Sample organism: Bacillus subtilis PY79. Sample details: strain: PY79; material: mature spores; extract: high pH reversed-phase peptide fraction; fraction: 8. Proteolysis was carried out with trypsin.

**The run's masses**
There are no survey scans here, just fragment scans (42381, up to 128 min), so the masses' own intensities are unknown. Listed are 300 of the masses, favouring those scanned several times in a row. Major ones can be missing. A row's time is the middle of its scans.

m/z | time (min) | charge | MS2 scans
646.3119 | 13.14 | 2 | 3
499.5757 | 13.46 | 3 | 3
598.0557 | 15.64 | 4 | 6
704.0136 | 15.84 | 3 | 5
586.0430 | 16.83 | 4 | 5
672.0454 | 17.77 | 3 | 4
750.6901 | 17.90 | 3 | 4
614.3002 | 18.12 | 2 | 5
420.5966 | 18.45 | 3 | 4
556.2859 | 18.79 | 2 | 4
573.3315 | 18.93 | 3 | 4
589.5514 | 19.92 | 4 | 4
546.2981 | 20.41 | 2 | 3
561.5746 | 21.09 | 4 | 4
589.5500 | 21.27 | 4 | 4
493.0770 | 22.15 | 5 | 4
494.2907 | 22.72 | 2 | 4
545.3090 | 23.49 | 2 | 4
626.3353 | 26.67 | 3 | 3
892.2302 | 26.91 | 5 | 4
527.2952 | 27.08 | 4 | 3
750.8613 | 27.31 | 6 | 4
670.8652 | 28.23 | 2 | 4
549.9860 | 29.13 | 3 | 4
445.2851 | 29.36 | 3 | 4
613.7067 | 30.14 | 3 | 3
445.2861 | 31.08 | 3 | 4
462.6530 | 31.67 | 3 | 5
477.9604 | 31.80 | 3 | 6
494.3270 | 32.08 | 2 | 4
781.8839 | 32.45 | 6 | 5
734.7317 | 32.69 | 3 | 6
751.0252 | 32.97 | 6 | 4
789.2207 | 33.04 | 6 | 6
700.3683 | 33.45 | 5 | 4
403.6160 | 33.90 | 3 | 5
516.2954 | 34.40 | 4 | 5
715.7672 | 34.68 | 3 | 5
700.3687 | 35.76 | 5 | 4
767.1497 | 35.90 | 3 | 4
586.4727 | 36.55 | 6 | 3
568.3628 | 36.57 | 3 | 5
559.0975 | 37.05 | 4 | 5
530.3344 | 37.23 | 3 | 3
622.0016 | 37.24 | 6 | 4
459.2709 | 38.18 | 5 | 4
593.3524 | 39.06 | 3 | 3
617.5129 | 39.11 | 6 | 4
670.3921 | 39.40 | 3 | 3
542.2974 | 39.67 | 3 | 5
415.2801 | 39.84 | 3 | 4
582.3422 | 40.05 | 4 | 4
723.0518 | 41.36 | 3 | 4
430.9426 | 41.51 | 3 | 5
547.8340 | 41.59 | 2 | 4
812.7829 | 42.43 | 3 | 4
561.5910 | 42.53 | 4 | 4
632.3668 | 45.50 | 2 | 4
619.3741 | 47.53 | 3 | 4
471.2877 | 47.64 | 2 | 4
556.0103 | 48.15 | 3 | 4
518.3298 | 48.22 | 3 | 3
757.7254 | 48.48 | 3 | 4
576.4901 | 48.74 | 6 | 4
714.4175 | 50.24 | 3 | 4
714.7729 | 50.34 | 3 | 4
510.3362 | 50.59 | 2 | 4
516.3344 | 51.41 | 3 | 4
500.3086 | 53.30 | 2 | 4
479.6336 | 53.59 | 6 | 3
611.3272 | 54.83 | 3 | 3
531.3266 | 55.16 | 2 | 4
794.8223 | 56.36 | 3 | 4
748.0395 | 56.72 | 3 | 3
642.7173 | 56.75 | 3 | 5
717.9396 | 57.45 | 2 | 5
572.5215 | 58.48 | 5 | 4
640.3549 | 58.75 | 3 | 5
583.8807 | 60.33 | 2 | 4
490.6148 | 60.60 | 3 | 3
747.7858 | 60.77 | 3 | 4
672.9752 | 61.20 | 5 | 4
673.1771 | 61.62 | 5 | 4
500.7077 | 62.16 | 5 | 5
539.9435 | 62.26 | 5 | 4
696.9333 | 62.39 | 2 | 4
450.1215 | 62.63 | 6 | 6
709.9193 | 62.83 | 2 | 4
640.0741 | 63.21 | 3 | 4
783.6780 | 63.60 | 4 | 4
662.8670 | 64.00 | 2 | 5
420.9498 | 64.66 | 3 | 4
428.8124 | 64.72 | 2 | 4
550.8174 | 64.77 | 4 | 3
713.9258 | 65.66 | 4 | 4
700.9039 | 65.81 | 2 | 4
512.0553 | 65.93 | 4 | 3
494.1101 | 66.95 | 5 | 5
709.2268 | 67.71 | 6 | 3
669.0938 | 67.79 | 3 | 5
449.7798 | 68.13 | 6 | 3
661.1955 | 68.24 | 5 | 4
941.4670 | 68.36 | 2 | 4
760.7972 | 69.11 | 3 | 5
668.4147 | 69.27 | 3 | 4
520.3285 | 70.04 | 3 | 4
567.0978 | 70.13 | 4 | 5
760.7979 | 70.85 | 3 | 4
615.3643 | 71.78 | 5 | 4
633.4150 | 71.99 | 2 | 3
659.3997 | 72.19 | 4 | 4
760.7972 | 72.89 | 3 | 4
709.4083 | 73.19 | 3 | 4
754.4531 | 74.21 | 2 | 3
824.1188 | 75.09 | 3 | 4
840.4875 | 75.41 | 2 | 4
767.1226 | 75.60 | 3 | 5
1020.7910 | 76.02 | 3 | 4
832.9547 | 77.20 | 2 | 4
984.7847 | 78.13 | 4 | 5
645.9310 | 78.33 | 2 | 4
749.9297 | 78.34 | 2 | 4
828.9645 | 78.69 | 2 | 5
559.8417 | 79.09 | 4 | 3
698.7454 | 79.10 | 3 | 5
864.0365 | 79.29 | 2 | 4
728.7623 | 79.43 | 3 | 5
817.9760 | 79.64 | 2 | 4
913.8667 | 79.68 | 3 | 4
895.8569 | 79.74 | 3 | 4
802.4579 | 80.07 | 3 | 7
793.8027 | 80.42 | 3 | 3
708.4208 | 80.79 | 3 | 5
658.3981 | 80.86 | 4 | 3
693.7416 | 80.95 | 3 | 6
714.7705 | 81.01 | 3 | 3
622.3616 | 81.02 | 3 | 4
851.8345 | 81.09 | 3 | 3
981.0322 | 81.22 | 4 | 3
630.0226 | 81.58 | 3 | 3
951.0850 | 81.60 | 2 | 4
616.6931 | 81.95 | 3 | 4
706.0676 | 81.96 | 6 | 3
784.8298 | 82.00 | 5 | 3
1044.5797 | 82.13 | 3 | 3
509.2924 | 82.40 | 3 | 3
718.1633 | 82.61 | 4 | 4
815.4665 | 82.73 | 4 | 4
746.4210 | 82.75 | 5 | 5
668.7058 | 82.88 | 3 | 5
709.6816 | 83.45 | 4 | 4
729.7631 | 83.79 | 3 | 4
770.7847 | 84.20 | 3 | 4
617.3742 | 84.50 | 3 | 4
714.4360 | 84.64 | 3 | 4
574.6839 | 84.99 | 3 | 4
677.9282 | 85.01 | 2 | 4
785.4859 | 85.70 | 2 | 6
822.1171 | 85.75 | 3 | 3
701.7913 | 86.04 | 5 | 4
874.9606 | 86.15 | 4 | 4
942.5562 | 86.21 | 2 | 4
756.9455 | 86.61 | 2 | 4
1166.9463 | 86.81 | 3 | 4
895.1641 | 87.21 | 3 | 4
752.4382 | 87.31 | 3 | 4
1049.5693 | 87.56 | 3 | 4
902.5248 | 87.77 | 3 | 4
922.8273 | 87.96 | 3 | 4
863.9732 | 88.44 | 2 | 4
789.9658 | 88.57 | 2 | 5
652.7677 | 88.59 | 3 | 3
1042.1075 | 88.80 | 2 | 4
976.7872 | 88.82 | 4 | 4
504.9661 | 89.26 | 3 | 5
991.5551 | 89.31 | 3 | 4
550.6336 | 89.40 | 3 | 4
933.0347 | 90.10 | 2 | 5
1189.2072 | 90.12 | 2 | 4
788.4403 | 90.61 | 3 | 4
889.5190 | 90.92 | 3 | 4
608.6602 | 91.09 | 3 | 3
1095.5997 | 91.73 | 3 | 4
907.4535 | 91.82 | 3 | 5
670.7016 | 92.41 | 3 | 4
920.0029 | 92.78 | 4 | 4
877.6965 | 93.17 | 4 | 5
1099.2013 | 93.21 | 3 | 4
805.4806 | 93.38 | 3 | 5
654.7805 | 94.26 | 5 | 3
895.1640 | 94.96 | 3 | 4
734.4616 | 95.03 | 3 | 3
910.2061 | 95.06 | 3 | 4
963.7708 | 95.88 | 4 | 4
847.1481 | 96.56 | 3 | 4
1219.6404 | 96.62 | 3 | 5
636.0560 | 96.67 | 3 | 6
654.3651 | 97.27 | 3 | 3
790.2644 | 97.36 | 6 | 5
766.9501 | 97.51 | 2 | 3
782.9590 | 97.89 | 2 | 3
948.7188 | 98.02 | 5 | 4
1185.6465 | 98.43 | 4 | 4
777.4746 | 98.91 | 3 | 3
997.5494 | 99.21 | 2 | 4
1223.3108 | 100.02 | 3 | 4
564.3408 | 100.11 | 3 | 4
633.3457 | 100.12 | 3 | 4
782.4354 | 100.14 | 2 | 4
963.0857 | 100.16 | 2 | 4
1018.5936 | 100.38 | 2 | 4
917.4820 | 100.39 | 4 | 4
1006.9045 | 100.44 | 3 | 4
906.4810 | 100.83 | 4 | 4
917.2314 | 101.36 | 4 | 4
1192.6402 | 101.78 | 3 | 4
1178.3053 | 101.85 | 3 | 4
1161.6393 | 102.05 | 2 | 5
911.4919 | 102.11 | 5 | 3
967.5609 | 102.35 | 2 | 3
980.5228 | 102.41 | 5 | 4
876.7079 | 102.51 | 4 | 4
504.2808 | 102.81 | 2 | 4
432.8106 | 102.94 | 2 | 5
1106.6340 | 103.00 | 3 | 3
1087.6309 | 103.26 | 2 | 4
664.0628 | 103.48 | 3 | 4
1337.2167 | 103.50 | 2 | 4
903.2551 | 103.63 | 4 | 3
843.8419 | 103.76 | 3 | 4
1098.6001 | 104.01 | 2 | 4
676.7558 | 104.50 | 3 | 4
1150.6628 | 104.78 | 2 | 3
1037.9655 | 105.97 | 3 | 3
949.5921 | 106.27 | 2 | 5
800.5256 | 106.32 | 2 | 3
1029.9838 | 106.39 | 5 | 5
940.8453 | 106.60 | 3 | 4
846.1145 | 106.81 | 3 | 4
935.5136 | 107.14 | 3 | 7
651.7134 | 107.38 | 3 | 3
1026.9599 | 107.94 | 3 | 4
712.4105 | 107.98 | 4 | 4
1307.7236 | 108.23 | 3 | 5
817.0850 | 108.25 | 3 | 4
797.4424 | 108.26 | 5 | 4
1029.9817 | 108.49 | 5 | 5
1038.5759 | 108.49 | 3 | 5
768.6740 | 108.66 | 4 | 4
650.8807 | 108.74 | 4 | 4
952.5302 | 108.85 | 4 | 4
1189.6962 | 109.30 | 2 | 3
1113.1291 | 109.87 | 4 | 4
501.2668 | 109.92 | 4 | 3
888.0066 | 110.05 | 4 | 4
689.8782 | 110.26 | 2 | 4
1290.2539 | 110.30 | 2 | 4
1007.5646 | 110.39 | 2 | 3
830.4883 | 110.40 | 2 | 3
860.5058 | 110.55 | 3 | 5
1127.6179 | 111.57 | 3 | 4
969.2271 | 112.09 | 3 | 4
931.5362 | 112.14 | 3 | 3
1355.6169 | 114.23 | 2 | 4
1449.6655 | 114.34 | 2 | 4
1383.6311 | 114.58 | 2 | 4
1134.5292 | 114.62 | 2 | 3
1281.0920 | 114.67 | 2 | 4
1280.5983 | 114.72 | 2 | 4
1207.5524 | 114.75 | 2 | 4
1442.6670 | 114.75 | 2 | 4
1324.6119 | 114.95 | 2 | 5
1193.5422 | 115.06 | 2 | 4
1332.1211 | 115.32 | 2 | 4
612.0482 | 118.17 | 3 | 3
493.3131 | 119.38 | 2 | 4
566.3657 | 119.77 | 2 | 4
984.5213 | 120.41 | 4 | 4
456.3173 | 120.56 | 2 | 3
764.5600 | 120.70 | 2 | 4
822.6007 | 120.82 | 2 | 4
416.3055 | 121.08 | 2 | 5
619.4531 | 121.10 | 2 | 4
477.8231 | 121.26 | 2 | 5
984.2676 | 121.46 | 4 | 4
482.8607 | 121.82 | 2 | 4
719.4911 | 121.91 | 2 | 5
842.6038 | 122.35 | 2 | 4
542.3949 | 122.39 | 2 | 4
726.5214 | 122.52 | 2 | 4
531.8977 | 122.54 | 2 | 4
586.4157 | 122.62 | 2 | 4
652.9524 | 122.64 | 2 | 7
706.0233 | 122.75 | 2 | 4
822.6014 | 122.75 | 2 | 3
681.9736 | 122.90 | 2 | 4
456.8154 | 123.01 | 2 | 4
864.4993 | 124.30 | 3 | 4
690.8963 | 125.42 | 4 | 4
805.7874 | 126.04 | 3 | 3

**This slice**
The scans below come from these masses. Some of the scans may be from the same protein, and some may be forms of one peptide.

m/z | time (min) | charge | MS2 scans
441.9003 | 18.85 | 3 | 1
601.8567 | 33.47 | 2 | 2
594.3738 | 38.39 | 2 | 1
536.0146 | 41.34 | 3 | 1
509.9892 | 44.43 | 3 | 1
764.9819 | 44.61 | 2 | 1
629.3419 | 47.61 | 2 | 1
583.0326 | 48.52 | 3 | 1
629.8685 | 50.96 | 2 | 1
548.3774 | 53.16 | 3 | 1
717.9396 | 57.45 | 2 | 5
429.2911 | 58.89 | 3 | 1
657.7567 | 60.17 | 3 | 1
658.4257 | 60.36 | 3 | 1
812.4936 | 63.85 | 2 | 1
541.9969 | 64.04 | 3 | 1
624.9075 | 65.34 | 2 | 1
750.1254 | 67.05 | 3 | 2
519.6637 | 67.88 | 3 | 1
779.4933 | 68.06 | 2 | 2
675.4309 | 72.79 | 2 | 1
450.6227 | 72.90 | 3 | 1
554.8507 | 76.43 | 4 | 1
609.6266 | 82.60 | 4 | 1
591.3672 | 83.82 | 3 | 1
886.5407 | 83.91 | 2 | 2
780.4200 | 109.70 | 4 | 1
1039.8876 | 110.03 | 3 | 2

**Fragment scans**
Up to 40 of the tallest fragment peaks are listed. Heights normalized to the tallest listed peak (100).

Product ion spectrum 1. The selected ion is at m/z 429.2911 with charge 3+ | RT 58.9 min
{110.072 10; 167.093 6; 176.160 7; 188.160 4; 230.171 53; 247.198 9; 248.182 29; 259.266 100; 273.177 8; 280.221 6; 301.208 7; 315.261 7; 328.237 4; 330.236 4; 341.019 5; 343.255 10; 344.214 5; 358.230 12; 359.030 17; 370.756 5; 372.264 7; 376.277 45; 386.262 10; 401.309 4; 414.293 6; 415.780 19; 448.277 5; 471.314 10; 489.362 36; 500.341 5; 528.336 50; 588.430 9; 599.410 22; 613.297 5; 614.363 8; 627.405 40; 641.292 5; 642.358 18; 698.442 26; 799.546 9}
Putative IDs: {"(+229.16)-LAGGVAVIK(+229.16)": "99%"}
Ion assignments: 230.171 is whole tag, 315.261 is a1, 330.236 is y4^2, 343.255 is b1, 376.277 is y1, 414.293 is b2, 471.314 is b3, 489.362 is y2, 500.341 is a4, 528.336 is b4, 588.430 is y3, 599.410 is a5, 627.405 is b5, 698.442 is b6

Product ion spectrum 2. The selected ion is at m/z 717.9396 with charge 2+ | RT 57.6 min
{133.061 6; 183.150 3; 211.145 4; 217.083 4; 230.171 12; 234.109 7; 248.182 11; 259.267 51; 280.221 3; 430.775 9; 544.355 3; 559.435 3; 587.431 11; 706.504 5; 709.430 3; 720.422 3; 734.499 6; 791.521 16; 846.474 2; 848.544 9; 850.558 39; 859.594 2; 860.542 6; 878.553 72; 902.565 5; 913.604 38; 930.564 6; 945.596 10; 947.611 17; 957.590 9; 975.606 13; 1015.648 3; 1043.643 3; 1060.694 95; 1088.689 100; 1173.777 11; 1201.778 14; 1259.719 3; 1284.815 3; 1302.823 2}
Putative IDs: {"(+229.16)-K(+229.16)FGSPLITN": "99%"}
Ion assignments: 133.061 is y1, 183.150 is internal PL-CO, 211.145 is internal PL, 217.083 is y2-NH3, 230.171 is whole tag, 234.109 is y2, 430.775 is b4-H2O^2, 559.435 is a1, 587.431 is b1, 706.504 is a2, 709.430 is prec-NH3^2, 734.499 is b2, 791.521 is b3, 850.558 is a4, 860.542 is b4-H2O, 878.553 is b4, 947.611 is a5, 957.590 is b5-H2O, 975.606 is b5, 1060.694 is a6, 1088.689 is b6, 1173.777 is a7, 1201.778 is b7, 1284.815 is b8-H2O, 1302.823 is b8

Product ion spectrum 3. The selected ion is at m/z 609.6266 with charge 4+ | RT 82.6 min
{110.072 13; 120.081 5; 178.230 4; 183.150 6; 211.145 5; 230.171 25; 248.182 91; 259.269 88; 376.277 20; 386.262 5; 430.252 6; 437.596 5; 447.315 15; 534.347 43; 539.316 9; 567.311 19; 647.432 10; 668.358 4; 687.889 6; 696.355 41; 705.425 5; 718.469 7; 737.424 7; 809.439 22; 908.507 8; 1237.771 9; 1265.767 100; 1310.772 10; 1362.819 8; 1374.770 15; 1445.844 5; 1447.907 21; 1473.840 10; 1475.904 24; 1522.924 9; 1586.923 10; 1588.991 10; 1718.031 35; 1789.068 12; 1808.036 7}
Putative IDs: {"(+229.16)-EAHELVK(+229.16)PILEAISAK(+229.16)": "99%"}
Ion assignments: 110.072 is immonium H, 183.150 is internal PI-CO, 211.145 is internal PI, 230.171 is whole tag, 376.277 is y1, 430.252 is b2, 447.315 is y2, 534.347 is y3, 539.316 is a3, 567.311 is b3, 647.432 is y4, 668.358 is a4, 696.355 is b4, 718.469 is y5, 809.439 is b5, 908.507 is b6, 1237.771 is a7, 1265.767 is b7, 1362.819 is b8, 1447.907 is a9, 1475.904 is b9, 1588.991 is b10, 1718.031 is b11, 1789.068 is b12

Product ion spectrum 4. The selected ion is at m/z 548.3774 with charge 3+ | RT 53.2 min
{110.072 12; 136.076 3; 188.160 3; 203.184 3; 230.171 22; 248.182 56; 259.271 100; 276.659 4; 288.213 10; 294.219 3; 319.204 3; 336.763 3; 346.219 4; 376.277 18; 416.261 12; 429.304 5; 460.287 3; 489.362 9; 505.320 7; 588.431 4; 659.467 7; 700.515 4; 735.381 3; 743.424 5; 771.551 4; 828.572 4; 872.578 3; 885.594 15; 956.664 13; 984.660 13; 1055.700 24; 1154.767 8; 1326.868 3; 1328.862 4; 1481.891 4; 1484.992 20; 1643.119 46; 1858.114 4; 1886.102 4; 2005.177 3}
Compared with scan 1, this peptide measures about 357.26 Da heavier. Recurring here: that scan's y1, y2 and y3. Shifted by that mass: scan 1's b1 to 700.515 (b2 here), b2 to 771.551 (b3 here), b3 to 828.572 (b4 here), b4 to 885.594 (b5 here), b5 to 984.660 (b6 here).
Putative IDs: {"(+229.16)-K(+229.16)LAGGVAVIK(+229.16)": "99%"}
Ion assignments: 230.171 is whole tag, 294.219 is b1^2, 376.277 is y1, 489.362 is y2, 588.431 is y3, 659.467 is y4, 700.515 is b2, 771.551 is b3, 828.572 is b4, 872.578 is y7, 885.594 is b5, 956.664 is a6, 984.660 is b6, 1055.700 is b7, 1154.767 is b8, 1643.119 is prec

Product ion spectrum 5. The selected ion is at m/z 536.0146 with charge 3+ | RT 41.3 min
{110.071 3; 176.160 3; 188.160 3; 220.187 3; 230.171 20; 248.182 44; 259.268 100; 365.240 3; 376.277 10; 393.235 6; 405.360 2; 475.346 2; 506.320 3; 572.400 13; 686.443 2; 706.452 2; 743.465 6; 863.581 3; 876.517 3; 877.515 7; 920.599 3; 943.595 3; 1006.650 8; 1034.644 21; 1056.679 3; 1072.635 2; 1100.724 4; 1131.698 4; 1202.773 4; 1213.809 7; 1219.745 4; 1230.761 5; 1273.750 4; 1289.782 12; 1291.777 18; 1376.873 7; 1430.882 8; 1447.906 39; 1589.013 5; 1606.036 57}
Putative IDs: {"(+229.16)-YLK(+229.16)GNPVK(+229.16)": "99%"}
Ion assignments: 230.171 is whole tag, 365.240 is a1, 376.277 is y1, 393.235 is b1, 475.346 is y2, 506.320 is b2, 572.400 is y3, 686.443 is y4, 743.465 is y5, 863.581 is b3, 920.599 is b4, 1006.650 is a5, 1034.644 is b5, 1100.724 is y6, 1131.698 is b6, 1202.773 is a7, 1213.809 is y7, 1230.761 is b7, 1606.036 is prec

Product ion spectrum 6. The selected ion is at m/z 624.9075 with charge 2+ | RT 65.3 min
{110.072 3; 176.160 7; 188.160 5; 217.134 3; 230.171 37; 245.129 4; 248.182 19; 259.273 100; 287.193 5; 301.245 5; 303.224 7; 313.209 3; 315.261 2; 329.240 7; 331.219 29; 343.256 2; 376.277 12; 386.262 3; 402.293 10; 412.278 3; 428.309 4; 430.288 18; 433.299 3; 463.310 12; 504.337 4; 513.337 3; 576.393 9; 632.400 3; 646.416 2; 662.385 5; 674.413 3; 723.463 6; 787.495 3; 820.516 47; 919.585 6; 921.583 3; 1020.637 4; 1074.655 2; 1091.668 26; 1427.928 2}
Putative IDs: {"(+229.16)-VVFGIAGK(+229.16)": "90%"}
Ion assignments: 230.171 is whole tag, 301.245 is a1, 329.240 is b1, 376.277 is y1, 428.309 is b2, 433.299 is y2, 504.337 is y3, 632.400 is b4
Likely co-fragmented peptide: (+229.16)-TVPFLSK(+229.16) (2+, m/z 625.40): 430.288 is b2, 463.310 is y2, 576.393 is y3, 674.413 is b4, 723.463 is y4, 787.495 is b5, 820.516 is y5, 919.585 is y6

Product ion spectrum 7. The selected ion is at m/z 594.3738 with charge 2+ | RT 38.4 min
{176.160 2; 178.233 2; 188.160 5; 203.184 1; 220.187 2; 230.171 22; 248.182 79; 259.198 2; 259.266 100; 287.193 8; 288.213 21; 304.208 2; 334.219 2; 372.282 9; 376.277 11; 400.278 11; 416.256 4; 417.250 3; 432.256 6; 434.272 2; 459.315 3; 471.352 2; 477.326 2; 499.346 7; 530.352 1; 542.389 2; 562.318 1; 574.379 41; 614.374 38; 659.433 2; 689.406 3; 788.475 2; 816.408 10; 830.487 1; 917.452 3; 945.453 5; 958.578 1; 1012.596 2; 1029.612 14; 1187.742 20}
Putative IDs: {"(+229.16)-GIVDPTK(+229.16)": "99%"}
Ion assignments: 230.171 is whole tag, 259.198 is a1, 287.193 is b1, 372.282 is a2, 376.277 is y1, 400.278 is b2, 459.315 is y2-H2O, 471.352 is a3, 477.326 is y2, 499.346 is b3, 574.379 is y3, 614.374 is b4, 689.406 is y4, 788.475 is y5, 1187.742 is prec

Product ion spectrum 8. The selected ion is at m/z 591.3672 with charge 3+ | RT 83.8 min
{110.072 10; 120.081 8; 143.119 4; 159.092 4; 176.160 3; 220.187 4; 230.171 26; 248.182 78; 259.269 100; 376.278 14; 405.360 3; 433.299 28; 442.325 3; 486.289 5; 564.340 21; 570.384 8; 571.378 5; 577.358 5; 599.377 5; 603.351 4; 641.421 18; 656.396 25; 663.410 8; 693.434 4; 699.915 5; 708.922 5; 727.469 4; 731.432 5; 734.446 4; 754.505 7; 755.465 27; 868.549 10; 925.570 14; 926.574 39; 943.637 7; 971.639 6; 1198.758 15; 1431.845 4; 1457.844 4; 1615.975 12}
Putative IDs: {"(+229.16)-QQIGVIGLAVMGK(+229.16)": "99%"}
Ion assignments: 230.171 is whole tag, 376.278 is y1, 433.299 is y2, 486.289 is b2, 564.340 is y3, 571.378 is a3, 599.377 is b3, 656.396 is b4, 663.410 is y4, 727.469 is a5, 734.446 is y5, 755.465 is b5, 868.549 is b6, 925.570 is b7

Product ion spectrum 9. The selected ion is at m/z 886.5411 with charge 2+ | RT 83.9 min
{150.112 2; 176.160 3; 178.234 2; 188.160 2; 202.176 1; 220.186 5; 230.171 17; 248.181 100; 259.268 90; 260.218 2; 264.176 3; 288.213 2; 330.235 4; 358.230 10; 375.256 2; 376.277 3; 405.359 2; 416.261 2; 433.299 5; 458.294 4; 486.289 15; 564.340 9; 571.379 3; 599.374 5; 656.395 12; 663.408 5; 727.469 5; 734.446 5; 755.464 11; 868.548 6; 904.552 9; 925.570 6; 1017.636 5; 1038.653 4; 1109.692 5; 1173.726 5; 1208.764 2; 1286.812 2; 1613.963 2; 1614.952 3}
The same neutral mass as scan 8, at another charge and at about the same time. Shared peaks include that scan's b5, b6, b7, y1, y2, y3, y4 and y5.
Putative IDs: {"(+229.16)-QQIGVIGLAVMGK(+229.16)": "90%"}
Ion assignments: 230.171 is whole tag, 330.235 is a1, 358.230 is b1, 376.277 is y1, 433.299 is y2, 458.294 is a2, 486.289 is b2, 564.340 is y3, 571.379 is a3, 599.374 is b3, 656.395 is b4, 663.408 is y4, 727.469 is a5, 734.446 is y5, 755.464 is b5, 868.548 is b6, 904.552 is y7, 925.570 is b7, 1017.636 is y8, 1038.653 is b8, 1109.692 is b9, 1173.726 is y10, 1208.764 is b10, 1286.812 is y11

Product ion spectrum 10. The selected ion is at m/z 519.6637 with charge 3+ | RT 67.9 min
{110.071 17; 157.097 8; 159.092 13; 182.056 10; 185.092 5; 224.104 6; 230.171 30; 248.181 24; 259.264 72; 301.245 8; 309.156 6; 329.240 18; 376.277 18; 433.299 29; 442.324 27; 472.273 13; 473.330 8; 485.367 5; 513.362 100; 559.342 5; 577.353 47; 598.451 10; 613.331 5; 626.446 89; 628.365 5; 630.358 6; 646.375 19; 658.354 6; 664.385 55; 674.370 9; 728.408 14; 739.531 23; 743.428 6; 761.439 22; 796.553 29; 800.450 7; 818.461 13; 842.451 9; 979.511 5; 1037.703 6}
Putative IDs: {"(+229.16)-VIAILGPSGSGK(+229.16)": "99%"}
Ion assignments: 157.097 is internal PS-CO, 185.092 is internal PS, 230.171 is whole tag, 301.245 is a1, 329.240 is b1, 376.277 is y1, 433.299 is y2, 442.324 is b2, 485.367 is a3, 513.362 is b3, 559.342 is y4-H2O, 577.353 is y4, 598.451 is a4, 626.446 is b4, 646.375 is y5-H2O, 664.385 is y5, 739.531 is b5, 743.428 is y6-H2O, 761.439 is y6, 796.553 is b6, 800.450 is y7-H2O, 818.461 is y7

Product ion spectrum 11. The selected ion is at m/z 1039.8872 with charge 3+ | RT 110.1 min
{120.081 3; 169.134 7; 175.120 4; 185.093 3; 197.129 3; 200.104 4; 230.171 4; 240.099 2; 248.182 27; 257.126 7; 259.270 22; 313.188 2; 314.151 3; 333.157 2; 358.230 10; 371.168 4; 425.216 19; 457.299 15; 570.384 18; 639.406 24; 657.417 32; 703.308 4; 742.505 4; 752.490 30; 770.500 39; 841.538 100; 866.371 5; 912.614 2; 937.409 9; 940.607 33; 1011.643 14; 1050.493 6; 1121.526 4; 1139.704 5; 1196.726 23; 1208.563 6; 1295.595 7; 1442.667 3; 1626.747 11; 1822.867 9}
Putative IDs: {"(+229.16)-QVISLAVAQGVPVPSFSSALAYYDSYR": "99%"}
Ion assignments: 120.081 is immonium F, 169.134 is internal VP-CO, 175.120 is y1, 185.093 is internal PS, 197.129 is internal VP, 200.104 is internal AQ, 230.171 is whole tag, 257.126 is internal AQG, 358.230 is b1, 425.216 is y3, 457.299 is b2, 570.384 is b3, 639.406 is b4-H2O, 657.417 is b4, 703.308 is y5, 742.505 is a5, 752.490 is b5-H2O, 770.500 is b5, 841.538 is b6, 866.371 is y6, 912.614 is a7, 937.409 is y7, 940.607 is b7, 1011.643 is b8, 1050.493 is y8, 1121.526 is y9, 1139.704 is b9, 1196.726 is b10, 1208.563 is y10, 1295.595 is y11, 1442.667 is y12, 1626.747 is y14, 1822.867 is y16

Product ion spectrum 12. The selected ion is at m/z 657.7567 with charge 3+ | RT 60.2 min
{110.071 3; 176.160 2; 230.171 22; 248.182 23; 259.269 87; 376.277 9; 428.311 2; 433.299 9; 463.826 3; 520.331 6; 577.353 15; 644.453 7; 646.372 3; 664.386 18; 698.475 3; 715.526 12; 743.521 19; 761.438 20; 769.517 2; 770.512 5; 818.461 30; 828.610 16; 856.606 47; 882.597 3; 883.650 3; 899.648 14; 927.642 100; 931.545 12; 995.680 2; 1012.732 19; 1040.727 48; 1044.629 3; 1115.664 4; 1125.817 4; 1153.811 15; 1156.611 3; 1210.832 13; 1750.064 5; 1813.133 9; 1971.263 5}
Compared with scan 10, the neutral mass is about 414.28 Da heavier. The peaks in common include scan 10's y1, y2, y4, y5, y6 and y7. Shifted by that mass: that scan's b1 to 743.521 (b3 here), b2 to 856.606 (b4 here), b3 to 927.642 (b5 here), b4 to 1040.727 (b6 here), b5 to 1153.811 (b7 here).
Putative IDs: {"(+229.16)-GK(+229.16)VIAILGPSGSGK(+229.16)": "99%"}
Ion assignments: 230.171 is whole tag, 376.277 is y1, 433.299 is y2, 520.331 is y3, 577.353 is y4, 644.453 is b2, 646.372 is y5-H2O, 664.386 is y5, 715.526 is a3, 743.521 is b3, 761.438 is y6, 818.461 is y7, 828.610 is a4, 856.606 is b4, 899.648 is a5, 927.642 is b5, 931.545 is y8, 1012.732 is a6, 1040.727 is b6, 1044.629 is y9, 1115.664 is y10, 1125.817 is a7, 1153.811 is b7, 1210.832 is b8, 1971.263 is prec

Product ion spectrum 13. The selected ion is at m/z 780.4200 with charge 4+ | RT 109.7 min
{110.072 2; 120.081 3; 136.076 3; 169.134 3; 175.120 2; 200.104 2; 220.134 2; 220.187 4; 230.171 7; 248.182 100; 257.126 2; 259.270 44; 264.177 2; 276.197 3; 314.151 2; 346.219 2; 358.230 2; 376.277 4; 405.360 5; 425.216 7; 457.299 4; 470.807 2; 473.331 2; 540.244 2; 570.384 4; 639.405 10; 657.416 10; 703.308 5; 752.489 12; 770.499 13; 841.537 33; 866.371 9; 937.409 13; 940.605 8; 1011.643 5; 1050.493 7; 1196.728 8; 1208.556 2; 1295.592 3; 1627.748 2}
Putative IDs: {"(+229.16)-QVISLAVAQGVPVPSFSSALAYYDSYR as its M+1 isotope": "99%"}
Ion assignments: 120.081 is immonium F, 136.076 is immonium Y, 175.120 is y1, 200.104 is internal AQ, 230.171 is whole tag, 257.126 is internal AQG, 358.230 is b1, 425.216 is y3, 457.299 is b2, 540.244 is y4, 570.384 is b3, 639.405 is b4-H2O, 657.416 is b4, 703.308 is y5, 752.489 is b5-H2O, 770.499 is b5, 841.537 is b6, 866.371 is y6, 937.409 is y7, 940.605 is b7, 1011.643 is b8, 1050.493 is y8, 1196.728 is b10, 1208.556 is y10, 1295.592 is y11

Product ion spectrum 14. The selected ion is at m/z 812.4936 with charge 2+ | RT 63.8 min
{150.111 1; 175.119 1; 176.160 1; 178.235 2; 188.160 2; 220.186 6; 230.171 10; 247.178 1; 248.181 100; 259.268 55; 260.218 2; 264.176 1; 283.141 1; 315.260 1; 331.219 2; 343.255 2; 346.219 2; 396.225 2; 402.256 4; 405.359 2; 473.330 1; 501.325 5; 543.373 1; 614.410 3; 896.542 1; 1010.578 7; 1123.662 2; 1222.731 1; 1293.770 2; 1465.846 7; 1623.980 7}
Putative IDs: {"(+229.16)-TAVLPANLIQAQR": "90%"}
Ion assignments: 175.119 is y1, 230.171 is whole tag, 331.219 is b1, 402.256 is b2, 473.330 is a3, 501.325 is b3, 614.410 is b4, 896.542 is b7, 1010.578 is y9, 1123.662 is y10, 1222.731 is y11, 1293.770 is y12, 1623.980 is prec

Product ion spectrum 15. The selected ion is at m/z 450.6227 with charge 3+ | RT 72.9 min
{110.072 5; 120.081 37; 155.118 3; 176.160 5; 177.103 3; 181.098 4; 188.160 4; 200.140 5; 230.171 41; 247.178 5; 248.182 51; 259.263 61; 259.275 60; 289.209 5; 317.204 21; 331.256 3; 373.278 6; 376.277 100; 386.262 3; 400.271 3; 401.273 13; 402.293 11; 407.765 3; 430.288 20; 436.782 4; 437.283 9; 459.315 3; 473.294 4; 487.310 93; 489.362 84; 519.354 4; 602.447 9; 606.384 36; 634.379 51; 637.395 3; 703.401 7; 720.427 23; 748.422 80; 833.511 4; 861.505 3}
Putative IDs: {"(+229.16)-SIGFNIIK(+229.16)": "99%"}
Ion assignments: 120.081 is immonium F, 230.171 is whole tag, 289.209 is a1, 317.204 is b1, 376.277 is y1, 402.293 is a2, 430.288 is b2, 459.315 is a3, 487.310 is b3, 489.362 is y2, 602.447 is y3, 606.384 is a4, 634.379 is b4, 720.427 is a5, 748.422 is b5, 833.511 is a6, 861.505 is b6

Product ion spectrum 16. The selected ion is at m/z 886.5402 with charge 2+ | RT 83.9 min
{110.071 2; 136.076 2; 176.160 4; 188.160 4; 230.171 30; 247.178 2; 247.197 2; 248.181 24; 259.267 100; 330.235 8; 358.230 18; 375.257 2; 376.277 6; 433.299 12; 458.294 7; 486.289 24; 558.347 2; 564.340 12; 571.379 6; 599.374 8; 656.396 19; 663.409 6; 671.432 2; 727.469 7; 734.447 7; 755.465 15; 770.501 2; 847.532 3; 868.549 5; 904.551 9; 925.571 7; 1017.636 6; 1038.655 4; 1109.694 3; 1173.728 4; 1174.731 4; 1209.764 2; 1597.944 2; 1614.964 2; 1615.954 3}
The same precursor as scan 9 and at about the same time. Shared peaks include that scan's y1, y2, y3, y4, y5, y7, y8 and y10.
Putative IDs: {"(+229.16)-QQIGVIGLAVMGK(+229.16)": "90%"}
Ion assignments: 230.171 is whole tag, 330.235 is a1, 358.230 is b1, 376.277 is y1, 433.299 is y2, 458.294 is a2, 486.289 is b2, 564.340 is y3, 571.379 is a3, 599.374 is b3, 656.396 is b4, 663.409 is y4, 727.469 is a5, 734.447 is y5, 755.465 is b5, 847.532 is y6, 868.549 is b6, 904.551 is y7, 925.571 is b7, 1017.636 is y8, 1038.655 is b8, 1109.694 is b9, 1173.728 is y10, 1174.731 is y10 13C

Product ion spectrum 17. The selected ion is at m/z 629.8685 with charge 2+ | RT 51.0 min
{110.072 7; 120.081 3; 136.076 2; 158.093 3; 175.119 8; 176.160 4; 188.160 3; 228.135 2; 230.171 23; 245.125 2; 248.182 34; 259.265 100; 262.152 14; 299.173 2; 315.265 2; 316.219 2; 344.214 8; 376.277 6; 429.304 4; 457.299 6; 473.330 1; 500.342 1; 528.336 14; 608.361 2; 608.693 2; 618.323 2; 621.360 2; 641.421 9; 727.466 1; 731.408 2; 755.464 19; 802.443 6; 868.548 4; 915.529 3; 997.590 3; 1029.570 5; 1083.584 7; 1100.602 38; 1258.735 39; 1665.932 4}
Putative IDs: {"(+229.16)-NLALNIESR": "99%"}
Ion assignments: 158.093 is y1-NH3, 175.119 is y1, 230.171 is whole tag, 245.125 is y2-NH3, 262.152 is y2, 299.173 is internal ALN, 316.219 is a1, 344.214 is b1, 429.304 is a2, 457.299 is b2, 500.342 is a3, 528.336 is b3, 618.323 is y5, 621.360 is prec-NH3^2, 641.421 is b4, 727.466 is a5, 731.408 is y6, 755.464 is b5, 802.443 is y7, 868.548 is b6, 915.529 is y8, 997.590 is b7, 1258.735 is prec

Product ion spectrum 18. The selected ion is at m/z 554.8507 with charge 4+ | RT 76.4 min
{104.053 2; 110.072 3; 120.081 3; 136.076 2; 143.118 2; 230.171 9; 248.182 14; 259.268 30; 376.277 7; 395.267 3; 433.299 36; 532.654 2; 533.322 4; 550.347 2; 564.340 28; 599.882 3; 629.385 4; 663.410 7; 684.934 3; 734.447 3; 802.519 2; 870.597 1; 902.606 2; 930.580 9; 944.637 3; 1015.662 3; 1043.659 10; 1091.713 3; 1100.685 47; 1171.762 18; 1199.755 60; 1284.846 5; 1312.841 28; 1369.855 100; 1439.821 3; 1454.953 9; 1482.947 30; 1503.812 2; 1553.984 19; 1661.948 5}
Compared with scan 8, the neutral mass is about 444.29 Da heavier. Recurring here: that scan's y1, y2, y3, y4 and y5. Moved by the same mass: that scan's b2 to 930.580 (b4 here), b3 to 1043.659 (b5 here), b4 to 1100.685 (b6 here), b5 to 1199.755 (b7 here), b6 to 1312.841 (b8 here).
Putative IDs: {"(+229.16)-SK(+229.16)QQIGVIGLAVMGK(+229.16)": "99%"}
Ion assignments: 104.053 is immonium M, 230.171 is whole tag, 376.277 is y1, 433.299 is y2, 550.347 is prec-H2O^4, 564.340 is y3, 663.410 is y4, 734.447 is y5, 802.519 is b3, 930.580 is b4, 1043.659 is b5, 1100.685 is b6, 1171.762 is a7, 1199.755 is b7, 1284.846 is a8, 1312.841 is b8, 1369.855 is b9, 1454.953 is a10, 1482.947 is b10, 1553.984 is b11

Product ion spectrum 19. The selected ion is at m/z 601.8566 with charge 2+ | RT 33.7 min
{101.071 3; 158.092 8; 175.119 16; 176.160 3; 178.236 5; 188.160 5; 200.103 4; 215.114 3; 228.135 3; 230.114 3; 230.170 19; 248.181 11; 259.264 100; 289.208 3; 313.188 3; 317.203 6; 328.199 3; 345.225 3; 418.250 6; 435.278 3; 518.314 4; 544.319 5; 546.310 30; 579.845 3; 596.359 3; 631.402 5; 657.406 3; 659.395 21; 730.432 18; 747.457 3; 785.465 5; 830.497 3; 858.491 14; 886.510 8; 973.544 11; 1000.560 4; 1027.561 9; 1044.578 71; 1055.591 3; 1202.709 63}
Putative IDs: {"(+229.16)-STQIAQLGR": "99%"}
Ion assignments: 101.071 is immonium Q, 158.092 is y1-NH3, 175.119 is y1, 215.114 is y2-NH3, 230.170 is whole tag, 289.208 is a1, 313.188 is internal QIA, 317.203 is b1, 328.199 is y3-NH3, 345.225 is y3, 418.250 is b2, 518.314 is a3, 544.319 is y5, 546.310 is b3, 631.402 is a4, 657.406 is y6, 659.395 is b4, 730.432 is b5, 785.465 is y7, 830.497 is a6, 858.491 is b6, 886.510 is y8, 1202.709 is prec

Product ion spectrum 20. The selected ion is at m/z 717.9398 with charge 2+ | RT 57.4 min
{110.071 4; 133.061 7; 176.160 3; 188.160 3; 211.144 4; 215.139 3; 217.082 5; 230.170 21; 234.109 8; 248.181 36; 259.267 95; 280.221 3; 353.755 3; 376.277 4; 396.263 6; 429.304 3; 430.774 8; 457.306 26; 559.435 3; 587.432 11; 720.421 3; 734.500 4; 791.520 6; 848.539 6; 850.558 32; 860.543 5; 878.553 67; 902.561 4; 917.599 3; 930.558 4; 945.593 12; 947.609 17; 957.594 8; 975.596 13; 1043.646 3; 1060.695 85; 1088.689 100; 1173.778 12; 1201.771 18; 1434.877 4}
The same precursor as scan 2 and at about the same time. Shared peaks include that scan's b2, b3, b4, b5, b6, b7, y1 and y2.
Putative IDs: {"(+229.16)-K(+229.16)FGSPLITN": "99%"}
Ion assignments: 133.061 is y1, 217.082 is y2-NH3, 230.170 is whole tag, 234.109 is y2, 430.774 is b4-H2O^2, 559.435 is a1, 587.432 is b1, 734.500 is b2, 791.520 is b3, 850.558 is a4, 860.543 is b4-H2O, 878.553 is b4, 947.609 is a5, 957.594 is b5-H2O, 975.596 is b5, 1060.695 is a6, 1088.689 is b6, 1173.778 is a7, 1201.771 is b7, 1434.877 is prec

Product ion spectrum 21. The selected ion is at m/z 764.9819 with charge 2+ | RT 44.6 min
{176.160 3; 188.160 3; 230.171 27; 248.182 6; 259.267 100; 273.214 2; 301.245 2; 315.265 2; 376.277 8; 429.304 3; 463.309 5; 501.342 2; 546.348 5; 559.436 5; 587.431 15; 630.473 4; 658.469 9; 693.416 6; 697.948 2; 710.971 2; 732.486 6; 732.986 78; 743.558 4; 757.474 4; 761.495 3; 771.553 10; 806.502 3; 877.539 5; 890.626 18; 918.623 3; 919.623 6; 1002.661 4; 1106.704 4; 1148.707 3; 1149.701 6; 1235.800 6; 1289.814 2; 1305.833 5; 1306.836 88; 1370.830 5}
Putative IDs: {"(+229.16)-K(+229.16)ALFM(+15.99)SK(+229.16) as its M+1 isotope": "85%", "other": "15%"}
Ion assignments: 230.171 is whole tag, 376.277 is y1, 463.309 is y2, 546.348 is y3-CH4SO, 559.436 is a1, 587.431 is b1, 630.473 is a2, 658.469 is b2, 693.416 is y4-CH4SO, 732.486 is prec-CH4SO^2, 732.986 is prec-CH4SO^2 13C, 743.558 is a3, 771.553 is b3, 806.502 is y5-CH4SO, 877.539 is y6-CH4SO, 890.626 is a4, 918.623 is b4, 919.623 is b4 13C

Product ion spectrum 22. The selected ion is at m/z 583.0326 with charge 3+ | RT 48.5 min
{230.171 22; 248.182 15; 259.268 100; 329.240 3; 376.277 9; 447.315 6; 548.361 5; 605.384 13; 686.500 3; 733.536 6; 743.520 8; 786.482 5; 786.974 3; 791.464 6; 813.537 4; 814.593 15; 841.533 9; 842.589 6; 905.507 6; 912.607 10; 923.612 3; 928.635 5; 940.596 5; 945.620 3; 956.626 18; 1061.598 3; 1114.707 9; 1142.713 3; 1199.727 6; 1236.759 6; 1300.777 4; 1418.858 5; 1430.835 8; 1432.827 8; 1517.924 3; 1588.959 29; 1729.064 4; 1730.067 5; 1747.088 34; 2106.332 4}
Putative IDs: {"(+229.16)-VK(+229.16)GVNWGTAK(+229.16)": "99%"}
Ion assignments: 230.171 is whole tag, 329.240 is b1, 376.277 is y1, 447.315 is y2, 548.361 is y3, 605.384 is y4, 686.500 is b2, 743.520 is b3, 791.464 is y5, 814.593 is a4, 842.589 is b4, 905.507 is y6, 928.635 is a5, 956.626 is b5, 1061.598 is y8, 1142.713 is b6, 1199.727 is b7, 1300.777 is b8, 1418.858 is y9, 1747.088 is prec

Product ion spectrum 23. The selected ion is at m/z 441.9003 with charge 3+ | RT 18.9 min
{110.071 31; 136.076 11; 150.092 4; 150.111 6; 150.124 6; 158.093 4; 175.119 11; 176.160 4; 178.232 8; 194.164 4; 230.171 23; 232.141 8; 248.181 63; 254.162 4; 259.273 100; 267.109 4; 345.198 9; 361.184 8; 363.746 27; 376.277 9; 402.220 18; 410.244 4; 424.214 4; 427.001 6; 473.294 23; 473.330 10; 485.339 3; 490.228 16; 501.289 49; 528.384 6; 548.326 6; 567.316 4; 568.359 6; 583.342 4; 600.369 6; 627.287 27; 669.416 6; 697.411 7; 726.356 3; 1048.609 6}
Putative IDs: {"(+229.16)-N(+0.98)GVPVHEEGR": "99%"}
Ion assignments: 110.071 is immonium H, 158.093 is y1-NH3, 175.119 is y1, 230.171 is whole tag, 232.141 is y2, 345.198 is b1, 361.184 is y3, 402.220 is b2, 473.294 is a3, 490.228 is y4, 501.289 is b3, 627.287 is y5, 669.416 is a5, 697.411 is b5, 726.356 is y6

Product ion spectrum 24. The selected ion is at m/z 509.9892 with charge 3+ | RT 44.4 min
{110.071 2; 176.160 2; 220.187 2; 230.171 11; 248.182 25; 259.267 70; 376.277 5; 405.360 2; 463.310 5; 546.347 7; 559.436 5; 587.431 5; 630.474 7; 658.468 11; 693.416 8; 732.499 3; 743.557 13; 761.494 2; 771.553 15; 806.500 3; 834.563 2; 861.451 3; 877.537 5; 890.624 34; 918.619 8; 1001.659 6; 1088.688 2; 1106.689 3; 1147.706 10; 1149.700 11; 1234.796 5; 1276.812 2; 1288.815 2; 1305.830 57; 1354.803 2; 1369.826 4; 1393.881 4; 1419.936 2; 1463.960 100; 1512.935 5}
Putative IDs: {"(+229.16)-K(+229.16)ALFM(+15.99)SK(+229.16)": "99%"}
Ion assignments: 230.171 is whole tag, 376.277 is y1, 463.310 is y2, 546.347 is y3-CH4SO, 559.436 is a1, 587.431 is b1, 630.474 is a2, 658.468 is b2, 693.416 is y4-CH4SO, 743.557 is a3, 771.553 is b3, 806.500 is y5-CH4SO, 877.537 is y6-CH4SO, 890.624 is a4, 918.619 is b4, 1001.659 is b5-CH4SO, 1088.688 is b6-CH4SO

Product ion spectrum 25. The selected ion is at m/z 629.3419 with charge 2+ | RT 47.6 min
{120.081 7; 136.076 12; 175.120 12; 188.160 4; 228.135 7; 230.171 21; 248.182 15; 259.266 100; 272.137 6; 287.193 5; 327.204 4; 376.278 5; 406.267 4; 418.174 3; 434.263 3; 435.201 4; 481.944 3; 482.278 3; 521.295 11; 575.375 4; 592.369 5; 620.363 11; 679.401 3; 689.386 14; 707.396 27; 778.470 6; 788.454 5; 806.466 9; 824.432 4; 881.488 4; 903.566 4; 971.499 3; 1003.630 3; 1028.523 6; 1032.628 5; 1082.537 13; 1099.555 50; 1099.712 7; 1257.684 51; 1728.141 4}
Putative IDs: {"(+229.16)-GFSVSVYNR": "99%"}
Ion assignments: 120.081 is immonium F, 136.076 is immonium Y, 175.120 is y1, 230.171 is whole tag, 272.137 is y2-NH3, 287.193 is b1, 406.267 is a2, 434.263 is b2, 435.201 is y3-NH3, 521.295 is b3, 592.369 is a4, 620.363 is b4, 679.401 is a5, 689.386 is b5-H2O, 707.396 is b5, 778.470 is a6, 788.454 is b6-H2O, 806.466 is b6, 824.432 is y7, 971.499 is y8, 1257.684 is prec

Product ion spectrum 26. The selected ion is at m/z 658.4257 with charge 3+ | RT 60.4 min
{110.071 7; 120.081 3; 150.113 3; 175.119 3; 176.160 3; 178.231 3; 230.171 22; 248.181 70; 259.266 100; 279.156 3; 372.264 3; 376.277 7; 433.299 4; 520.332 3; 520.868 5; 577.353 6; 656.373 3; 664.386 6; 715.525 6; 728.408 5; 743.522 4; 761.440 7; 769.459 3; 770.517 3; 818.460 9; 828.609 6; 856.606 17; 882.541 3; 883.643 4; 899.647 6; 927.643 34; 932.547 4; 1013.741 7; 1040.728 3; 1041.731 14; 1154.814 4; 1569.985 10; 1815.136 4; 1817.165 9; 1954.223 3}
Putative IDs: {"(+229.16)-GK(+229.16)VIAILGPSGSGK(+229.16) as its M+2 isotope": "99%"}
Ion assignments: 230.171 is whole tag, 372.264 is b3^2, 376.277 is y1, 433.299 is y2, 520.332 is y3, 520.868 is b6^2, 577.353 is y4, 664.386 is y5, 715.525 is a3, 743.522 is b3, 761.440 is y6, 818.460 is y7, 828.609 is a4, 856.606 is b4, 899.647 is a5, 927.643 is b5, 1040.728 is b6, 1041.731 is b6 13C

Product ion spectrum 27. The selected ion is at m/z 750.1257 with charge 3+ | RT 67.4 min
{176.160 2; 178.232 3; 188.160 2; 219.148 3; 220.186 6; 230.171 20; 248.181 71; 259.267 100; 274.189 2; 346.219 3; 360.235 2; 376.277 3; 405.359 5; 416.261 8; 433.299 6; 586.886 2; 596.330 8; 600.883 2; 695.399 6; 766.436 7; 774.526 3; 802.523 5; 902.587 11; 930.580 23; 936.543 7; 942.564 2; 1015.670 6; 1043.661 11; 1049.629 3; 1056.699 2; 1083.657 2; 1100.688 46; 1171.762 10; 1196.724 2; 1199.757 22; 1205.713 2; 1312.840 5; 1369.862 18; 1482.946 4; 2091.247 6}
Against scan 18, this peptide measures about 31.98 Da heavier. Recurring here: that scan's b5, b6, b7, b8, b9, b10, y1 and y2. Moved by the same mass: that scan's y3 to 596.330, y4 to 695.399, y5 to 766.436.
Putative IDs: {"(+229.16)-SK(+229.16)QQIGVIGLAVM(+31.99)GK(+229.16)": "90%"}
Ion assignments: 230.171 is whole tag, 376.277 is y1, 433.299 is y2, 596.330 is y3, 695.399 is y4, 766.436 is y5, 774.526 is a3, 802.523 is b3, 902.587 is a4, 930.580 is b4, 936.543 is y7, 1015.670 is a5, 1043.661 is b5, 1049.629 is y8, 1083.657 is b6-NH3, 1100.688 is b6, 1171.762 is a7, 1199.757 is b7, 1205.713 is y10, 1312.840 is b8, 1369.862 is b9, 1482.946 is b10

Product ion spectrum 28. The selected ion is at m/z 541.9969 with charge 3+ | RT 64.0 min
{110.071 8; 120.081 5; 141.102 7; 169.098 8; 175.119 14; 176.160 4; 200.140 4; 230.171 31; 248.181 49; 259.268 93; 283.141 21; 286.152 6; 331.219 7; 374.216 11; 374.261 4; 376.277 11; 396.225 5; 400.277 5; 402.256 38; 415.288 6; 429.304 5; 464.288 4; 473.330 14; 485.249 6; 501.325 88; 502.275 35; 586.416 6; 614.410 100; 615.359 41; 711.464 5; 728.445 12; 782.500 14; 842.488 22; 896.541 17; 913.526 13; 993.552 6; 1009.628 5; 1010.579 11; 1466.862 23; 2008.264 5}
The same neutral mass as scan 14, at another charge and at about the same time. The peaks in common include that scan's b1, b2, b3, b4, b7, y1 and y9.
Putative IDs: {"(+229.16)-TAVLPANLIQAQR": "99%"}
Ion assignments: 141.102 is internal PA-CO, 169.098 is internal PA, 175.119 is y1, 230.171 is whole tag, 283.141 is internal PAN, 286.152 is y2-NH3, 331.219 is b1, 374.216 is y3, 374.261 is a2, 396.225 is internal LPAN, 402.256 is b2, 473.330 is a3, 485.249 is y4-NH3, 501.325 is b3, 502.275 is y4, 586.416 is a4, 614.410 is b4, 615.359 is y5, 711.464 is b5, 728.445 is y6, 782.500 is b6, 842.488 is y7, 896.541 is b7, 913.526 is y8, 993.552 is y9-NH3, 1009.628 is b8, 1010.579 is y9

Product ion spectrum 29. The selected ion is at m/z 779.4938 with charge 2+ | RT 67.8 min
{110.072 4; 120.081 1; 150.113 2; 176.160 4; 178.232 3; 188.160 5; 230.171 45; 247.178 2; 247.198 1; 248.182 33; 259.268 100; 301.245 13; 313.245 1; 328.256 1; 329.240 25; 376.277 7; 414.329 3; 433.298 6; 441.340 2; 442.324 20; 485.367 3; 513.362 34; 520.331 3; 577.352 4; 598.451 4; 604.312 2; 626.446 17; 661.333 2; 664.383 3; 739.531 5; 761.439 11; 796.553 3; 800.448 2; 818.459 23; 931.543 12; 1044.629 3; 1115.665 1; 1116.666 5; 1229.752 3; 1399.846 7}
Putative IDs: {"(+229.16)-VIAILGPSGSGK(+229.16) as its M+1 isotope": "99%"}
Ion assignments: 230.171 is whole tag, 301.245 is a1, 329.240 is b1, 376.277 is y1, 414.329 is a2, 433.298 is y2, 442.324 is b2, 485.367 is a3, 513.362 is b3, 520.331 is y3, 577.352 is y4, 598.451 is a4, 626.446 is b4, 664.383 is y5, 739.531 is b5, 761.439 is y6, 796.553 is b6, 800.448 is y7-H2O, 818.459 is y7, 931.543 is y8, 1044.629 is y9, 1115.665 is y10, 1116.666 is y10 13C

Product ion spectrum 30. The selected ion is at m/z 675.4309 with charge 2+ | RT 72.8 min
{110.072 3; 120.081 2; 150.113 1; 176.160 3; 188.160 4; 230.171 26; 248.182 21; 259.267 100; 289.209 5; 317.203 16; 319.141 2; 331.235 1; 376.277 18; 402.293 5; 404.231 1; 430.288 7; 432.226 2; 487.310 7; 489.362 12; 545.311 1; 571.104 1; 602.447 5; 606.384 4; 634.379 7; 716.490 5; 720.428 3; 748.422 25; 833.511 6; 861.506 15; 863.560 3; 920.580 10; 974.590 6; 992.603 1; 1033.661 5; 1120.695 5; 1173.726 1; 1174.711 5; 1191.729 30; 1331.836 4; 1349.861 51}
The same neutral mass as scan 15, at another charge and at about the same time. Recurring here: that scan's b2, b3, b4, b5, b6, y1, y2 and y3.
Putative IDs: {"(+229.16)-SIGFNIIK(+229.16)": "99%"}
Ion assignments: 120.081 is immonium F, 230.171 is whole tag, 289.209 is a1, 317.203 is b1, 319.141 is internal GFN, 376.277 is y1, 402.293 is a2, 430.288 is b2, 432.226 is internal IGFN, 487.310 is b3, 489.362 is y2, 602.447 is y3, 606.384 is a4, 634.379 is b4, 716.490 is y4, 720.428 is a5, 748.422 is b5, 833.511 is a6, 861.506 is b6, 863.560 is y5, 920.580 is y6, 974.590 is b7, 1033.661 is y7, 1349.861 is prec

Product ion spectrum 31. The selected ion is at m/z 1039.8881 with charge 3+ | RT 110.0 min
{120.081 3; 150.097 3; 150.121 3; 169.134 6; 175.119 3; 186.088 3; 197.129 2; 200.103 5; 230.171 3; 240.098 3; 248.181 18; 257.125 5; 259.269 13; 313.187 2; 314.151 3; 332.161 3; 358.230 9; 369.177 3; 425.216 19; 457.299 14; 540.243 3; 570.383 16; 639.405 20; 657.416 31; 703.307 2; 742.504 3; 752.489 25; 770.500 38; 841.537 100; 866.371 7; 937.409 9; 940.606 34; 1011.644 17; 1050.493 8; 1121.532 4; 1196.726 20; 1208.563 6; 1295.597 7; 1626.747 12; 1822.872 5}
The same precursor as scan 11 and at about the same time. Recurring here: scan 11's y6, y7, y8, y9, y10, y11, y14 and y16.
Putative IDs: {"(+229.16)-QVISLAVAQGVPVPSFSSALAYYDSYR": "99%"}
Ion assignments: 120.081 is immonium F, 169.134 is internal VP-CO, 175.119 is y1, 186.088 is internal QG, 197.129 is internal VP, 200.103 is internal AQ, 230.171 is whole tag, 257.125 is internal AQG, 314.151 is internal PSF-H2O, 332.161 is internal PSF, 358.230 is b1, 425.216 is y3, 457.299 is b2, 540.243 is y4, 570.383 is b3, 639.405 is b4-H2O, 657.416 is b4, 703.307 is y5, 742.504 is a5, 752.489 is b5-H2O, 770.500 is b5, 841.537 is b6, 866.371 is y6, 937.409 is y7, 940.606 is b7, 1011.644 is b8, 1050.493 is y8, 1121.532 is y9, 1196.726 is b10, 1208.563 is y10, 1295.597 is y11, 1626.747 is y14, 1822.872 is y16

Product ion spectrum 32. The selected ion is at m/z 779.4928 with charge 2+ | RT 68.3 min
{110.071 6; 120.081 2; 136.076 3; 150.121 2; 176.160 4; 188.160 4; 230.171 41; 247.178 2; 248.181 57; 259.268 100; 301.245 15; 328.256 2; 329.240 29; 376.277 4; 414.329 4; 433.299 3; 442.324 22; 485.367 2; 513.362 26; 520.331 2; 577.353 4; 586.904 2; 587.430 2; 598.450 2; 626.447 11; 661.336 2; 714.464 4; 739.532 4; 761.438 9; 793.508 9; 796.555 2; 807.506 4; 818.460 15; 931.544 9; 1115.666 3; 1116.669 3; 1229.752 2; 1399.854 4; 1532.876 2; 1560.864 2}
Putative IDs: {"(+229.16)-VIAILGPSGSGK(+229.16) as its M+1 isotope": "99%"}
Ion assignments: 230.171 is whole tag, 301.245 is a1, 329.240 is b1, 376.277 is y1, 414.329 is a2, 433.299 is y2, 442.324 is b2, 485.367 is a3, 513.362 is b3, 520.331 is y3, 577.353 is y4, 598.450 is a4, 626.447 is b4, 739.532 is b5, 761.438 is y6, 796.555 is b6, 818.460 is y7, 931.544 is y8, 1115.666 is y10, 1116.669 is y10 13C

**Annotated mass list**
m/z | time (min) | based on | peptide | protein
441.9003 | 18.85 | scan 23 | (+229.16)-N(+0.98)GVPVHEEGR | prpE
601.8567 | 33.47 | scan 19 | (+229.16)-STQIAQLGR | groEL
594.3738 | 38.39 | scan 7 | (+229.16)-GIVDPTK(+229.16) | groEL
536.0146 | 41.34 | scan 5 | (+229.16)-YLK(+229.16)GNPVK(+229.16) | prpE
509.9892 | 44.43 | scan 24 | (+229.16)-K(+229.16)ALFM(+15.99)SK(+229.16) | gndA
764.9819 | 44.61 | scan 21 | (+229.16)-K(+229.16)ALFM(+15.99)SK(+229.16) as its M+1 isotope | gndA
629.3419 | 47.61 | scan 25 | (+229.16)-GFSVSVYNR | gndA
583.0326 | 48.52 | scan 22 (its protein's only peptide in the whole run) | (+229.16)-VK(+229.16)GVNWGTAK(+229.16) | pit (rests on one peptide)
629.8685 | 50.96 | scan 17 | (+229.16)-NLALNIESR | gndA
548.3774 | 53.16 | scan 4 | (+229.16)-K(+229.16)LAGGVAVIK(+229.16) | groEL
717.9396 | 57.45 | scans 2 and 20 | (+229.16)-K(+229.16)FGSPLITN | groEL
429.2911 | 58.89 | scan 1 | (+229.16)-LAGGVAVIK(+229.16) | groEL
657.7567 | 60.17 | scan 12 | (+229.16)-GK(+229.16)VIAILGPSGSGK(+229.16) | tcyC
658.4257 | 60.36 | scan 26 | (+229.16)-GK(+229.16)VIAILGPSGSGK(+229.16) as its M+2 isotope | tcyC
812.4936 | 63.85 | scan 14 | (+229.16)-TAVLPANLIQAQR | gndA
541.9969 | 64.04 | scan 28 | (+229.16)-TAVLPANLIQAQR | gndA
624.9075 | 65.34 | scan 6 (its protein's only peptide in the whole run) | (+229.16)-VVFGIAGK(+229.16) | mtlF (rests on one peptide)
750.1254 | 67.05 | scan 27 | (+229.16)-SK(+229.16)QQIGVIGLAVM(+31.99)GK(+229.16) | gndA
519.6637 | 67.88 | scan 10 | (+229.16)-VIAILGPSGSGK(+229.16) | tcyC
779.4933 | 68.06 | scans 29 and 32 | (+229.16)-VIAILGPSGSGK(+229.16) as its M+1 isotope | tcyC
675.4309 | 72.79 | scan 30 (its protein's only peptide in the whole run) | (+229.16)-SIGFNIIK(+229.16) | ywhD (rests on one peptide)
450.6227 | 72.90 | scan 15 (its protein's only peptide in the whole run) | (+229.16)-SIGFNIIK(+229.16) | ywhD (rests on one peptide)
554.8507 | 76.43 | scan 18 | (+229.16)-SK(+229.16)QQIGVIGLAVMGK(+229.16) | gndA
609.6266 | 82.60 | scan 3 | (+229.16)-EAHELVK(+229.16)PILEAISAK(+229.16) | gndA
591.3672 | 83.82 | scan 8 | (+229.16)-QQIGVIGLAVMGK(+229.16) | gndA
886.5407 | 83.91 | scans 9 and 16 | (+229.16)-QQIGVIGLAVMGK(+229.16) | gndA
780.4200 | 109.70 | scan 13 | (+229.16)-QVISLAVAQGVPVPSFSSALAYYDSYR as its M+1 isotope | gndA
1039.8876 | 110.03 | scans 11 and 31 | (+229.16)-QVISLAVAQGVPVPSFSSALAYYDSYR | gndA

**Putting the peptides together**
- Scans 1, 2, 4, 7, 19 and 20: 5 peptides of Chaperonin GroEL (groEL, P28598). These scans cover residues 42-50, 309-317, 369-378 and 489-495 of its 544 residues.
- Scans 3, 8, 9, 11, 13, 14, 16, 17, 18, 21, 24, 25, 27, 28 and 31: 8 peptides of 6-phosphogluconate dehydrogenase, NADP(+)-dependent, decarboxylating (gndA, P80859). These scans cover residues 2-34, 147-162, 324-330 and 407-446 of its 469 residues.
- Scans 5 and 23: 2 peptides of Bis(5'-nucleosyl)-tetraphosphatase PrpE [asymmetrical] (prpE, O31614). These scans cover residues 29-38 and 83-90 of its 244 residues.
- Scans 10, 12, 26, 29 and 32: 2 peptides of L-cystine import ATP-binding protein TcyC (tcyC, P39456). These scans cover residues 27-40 of its 247 residues.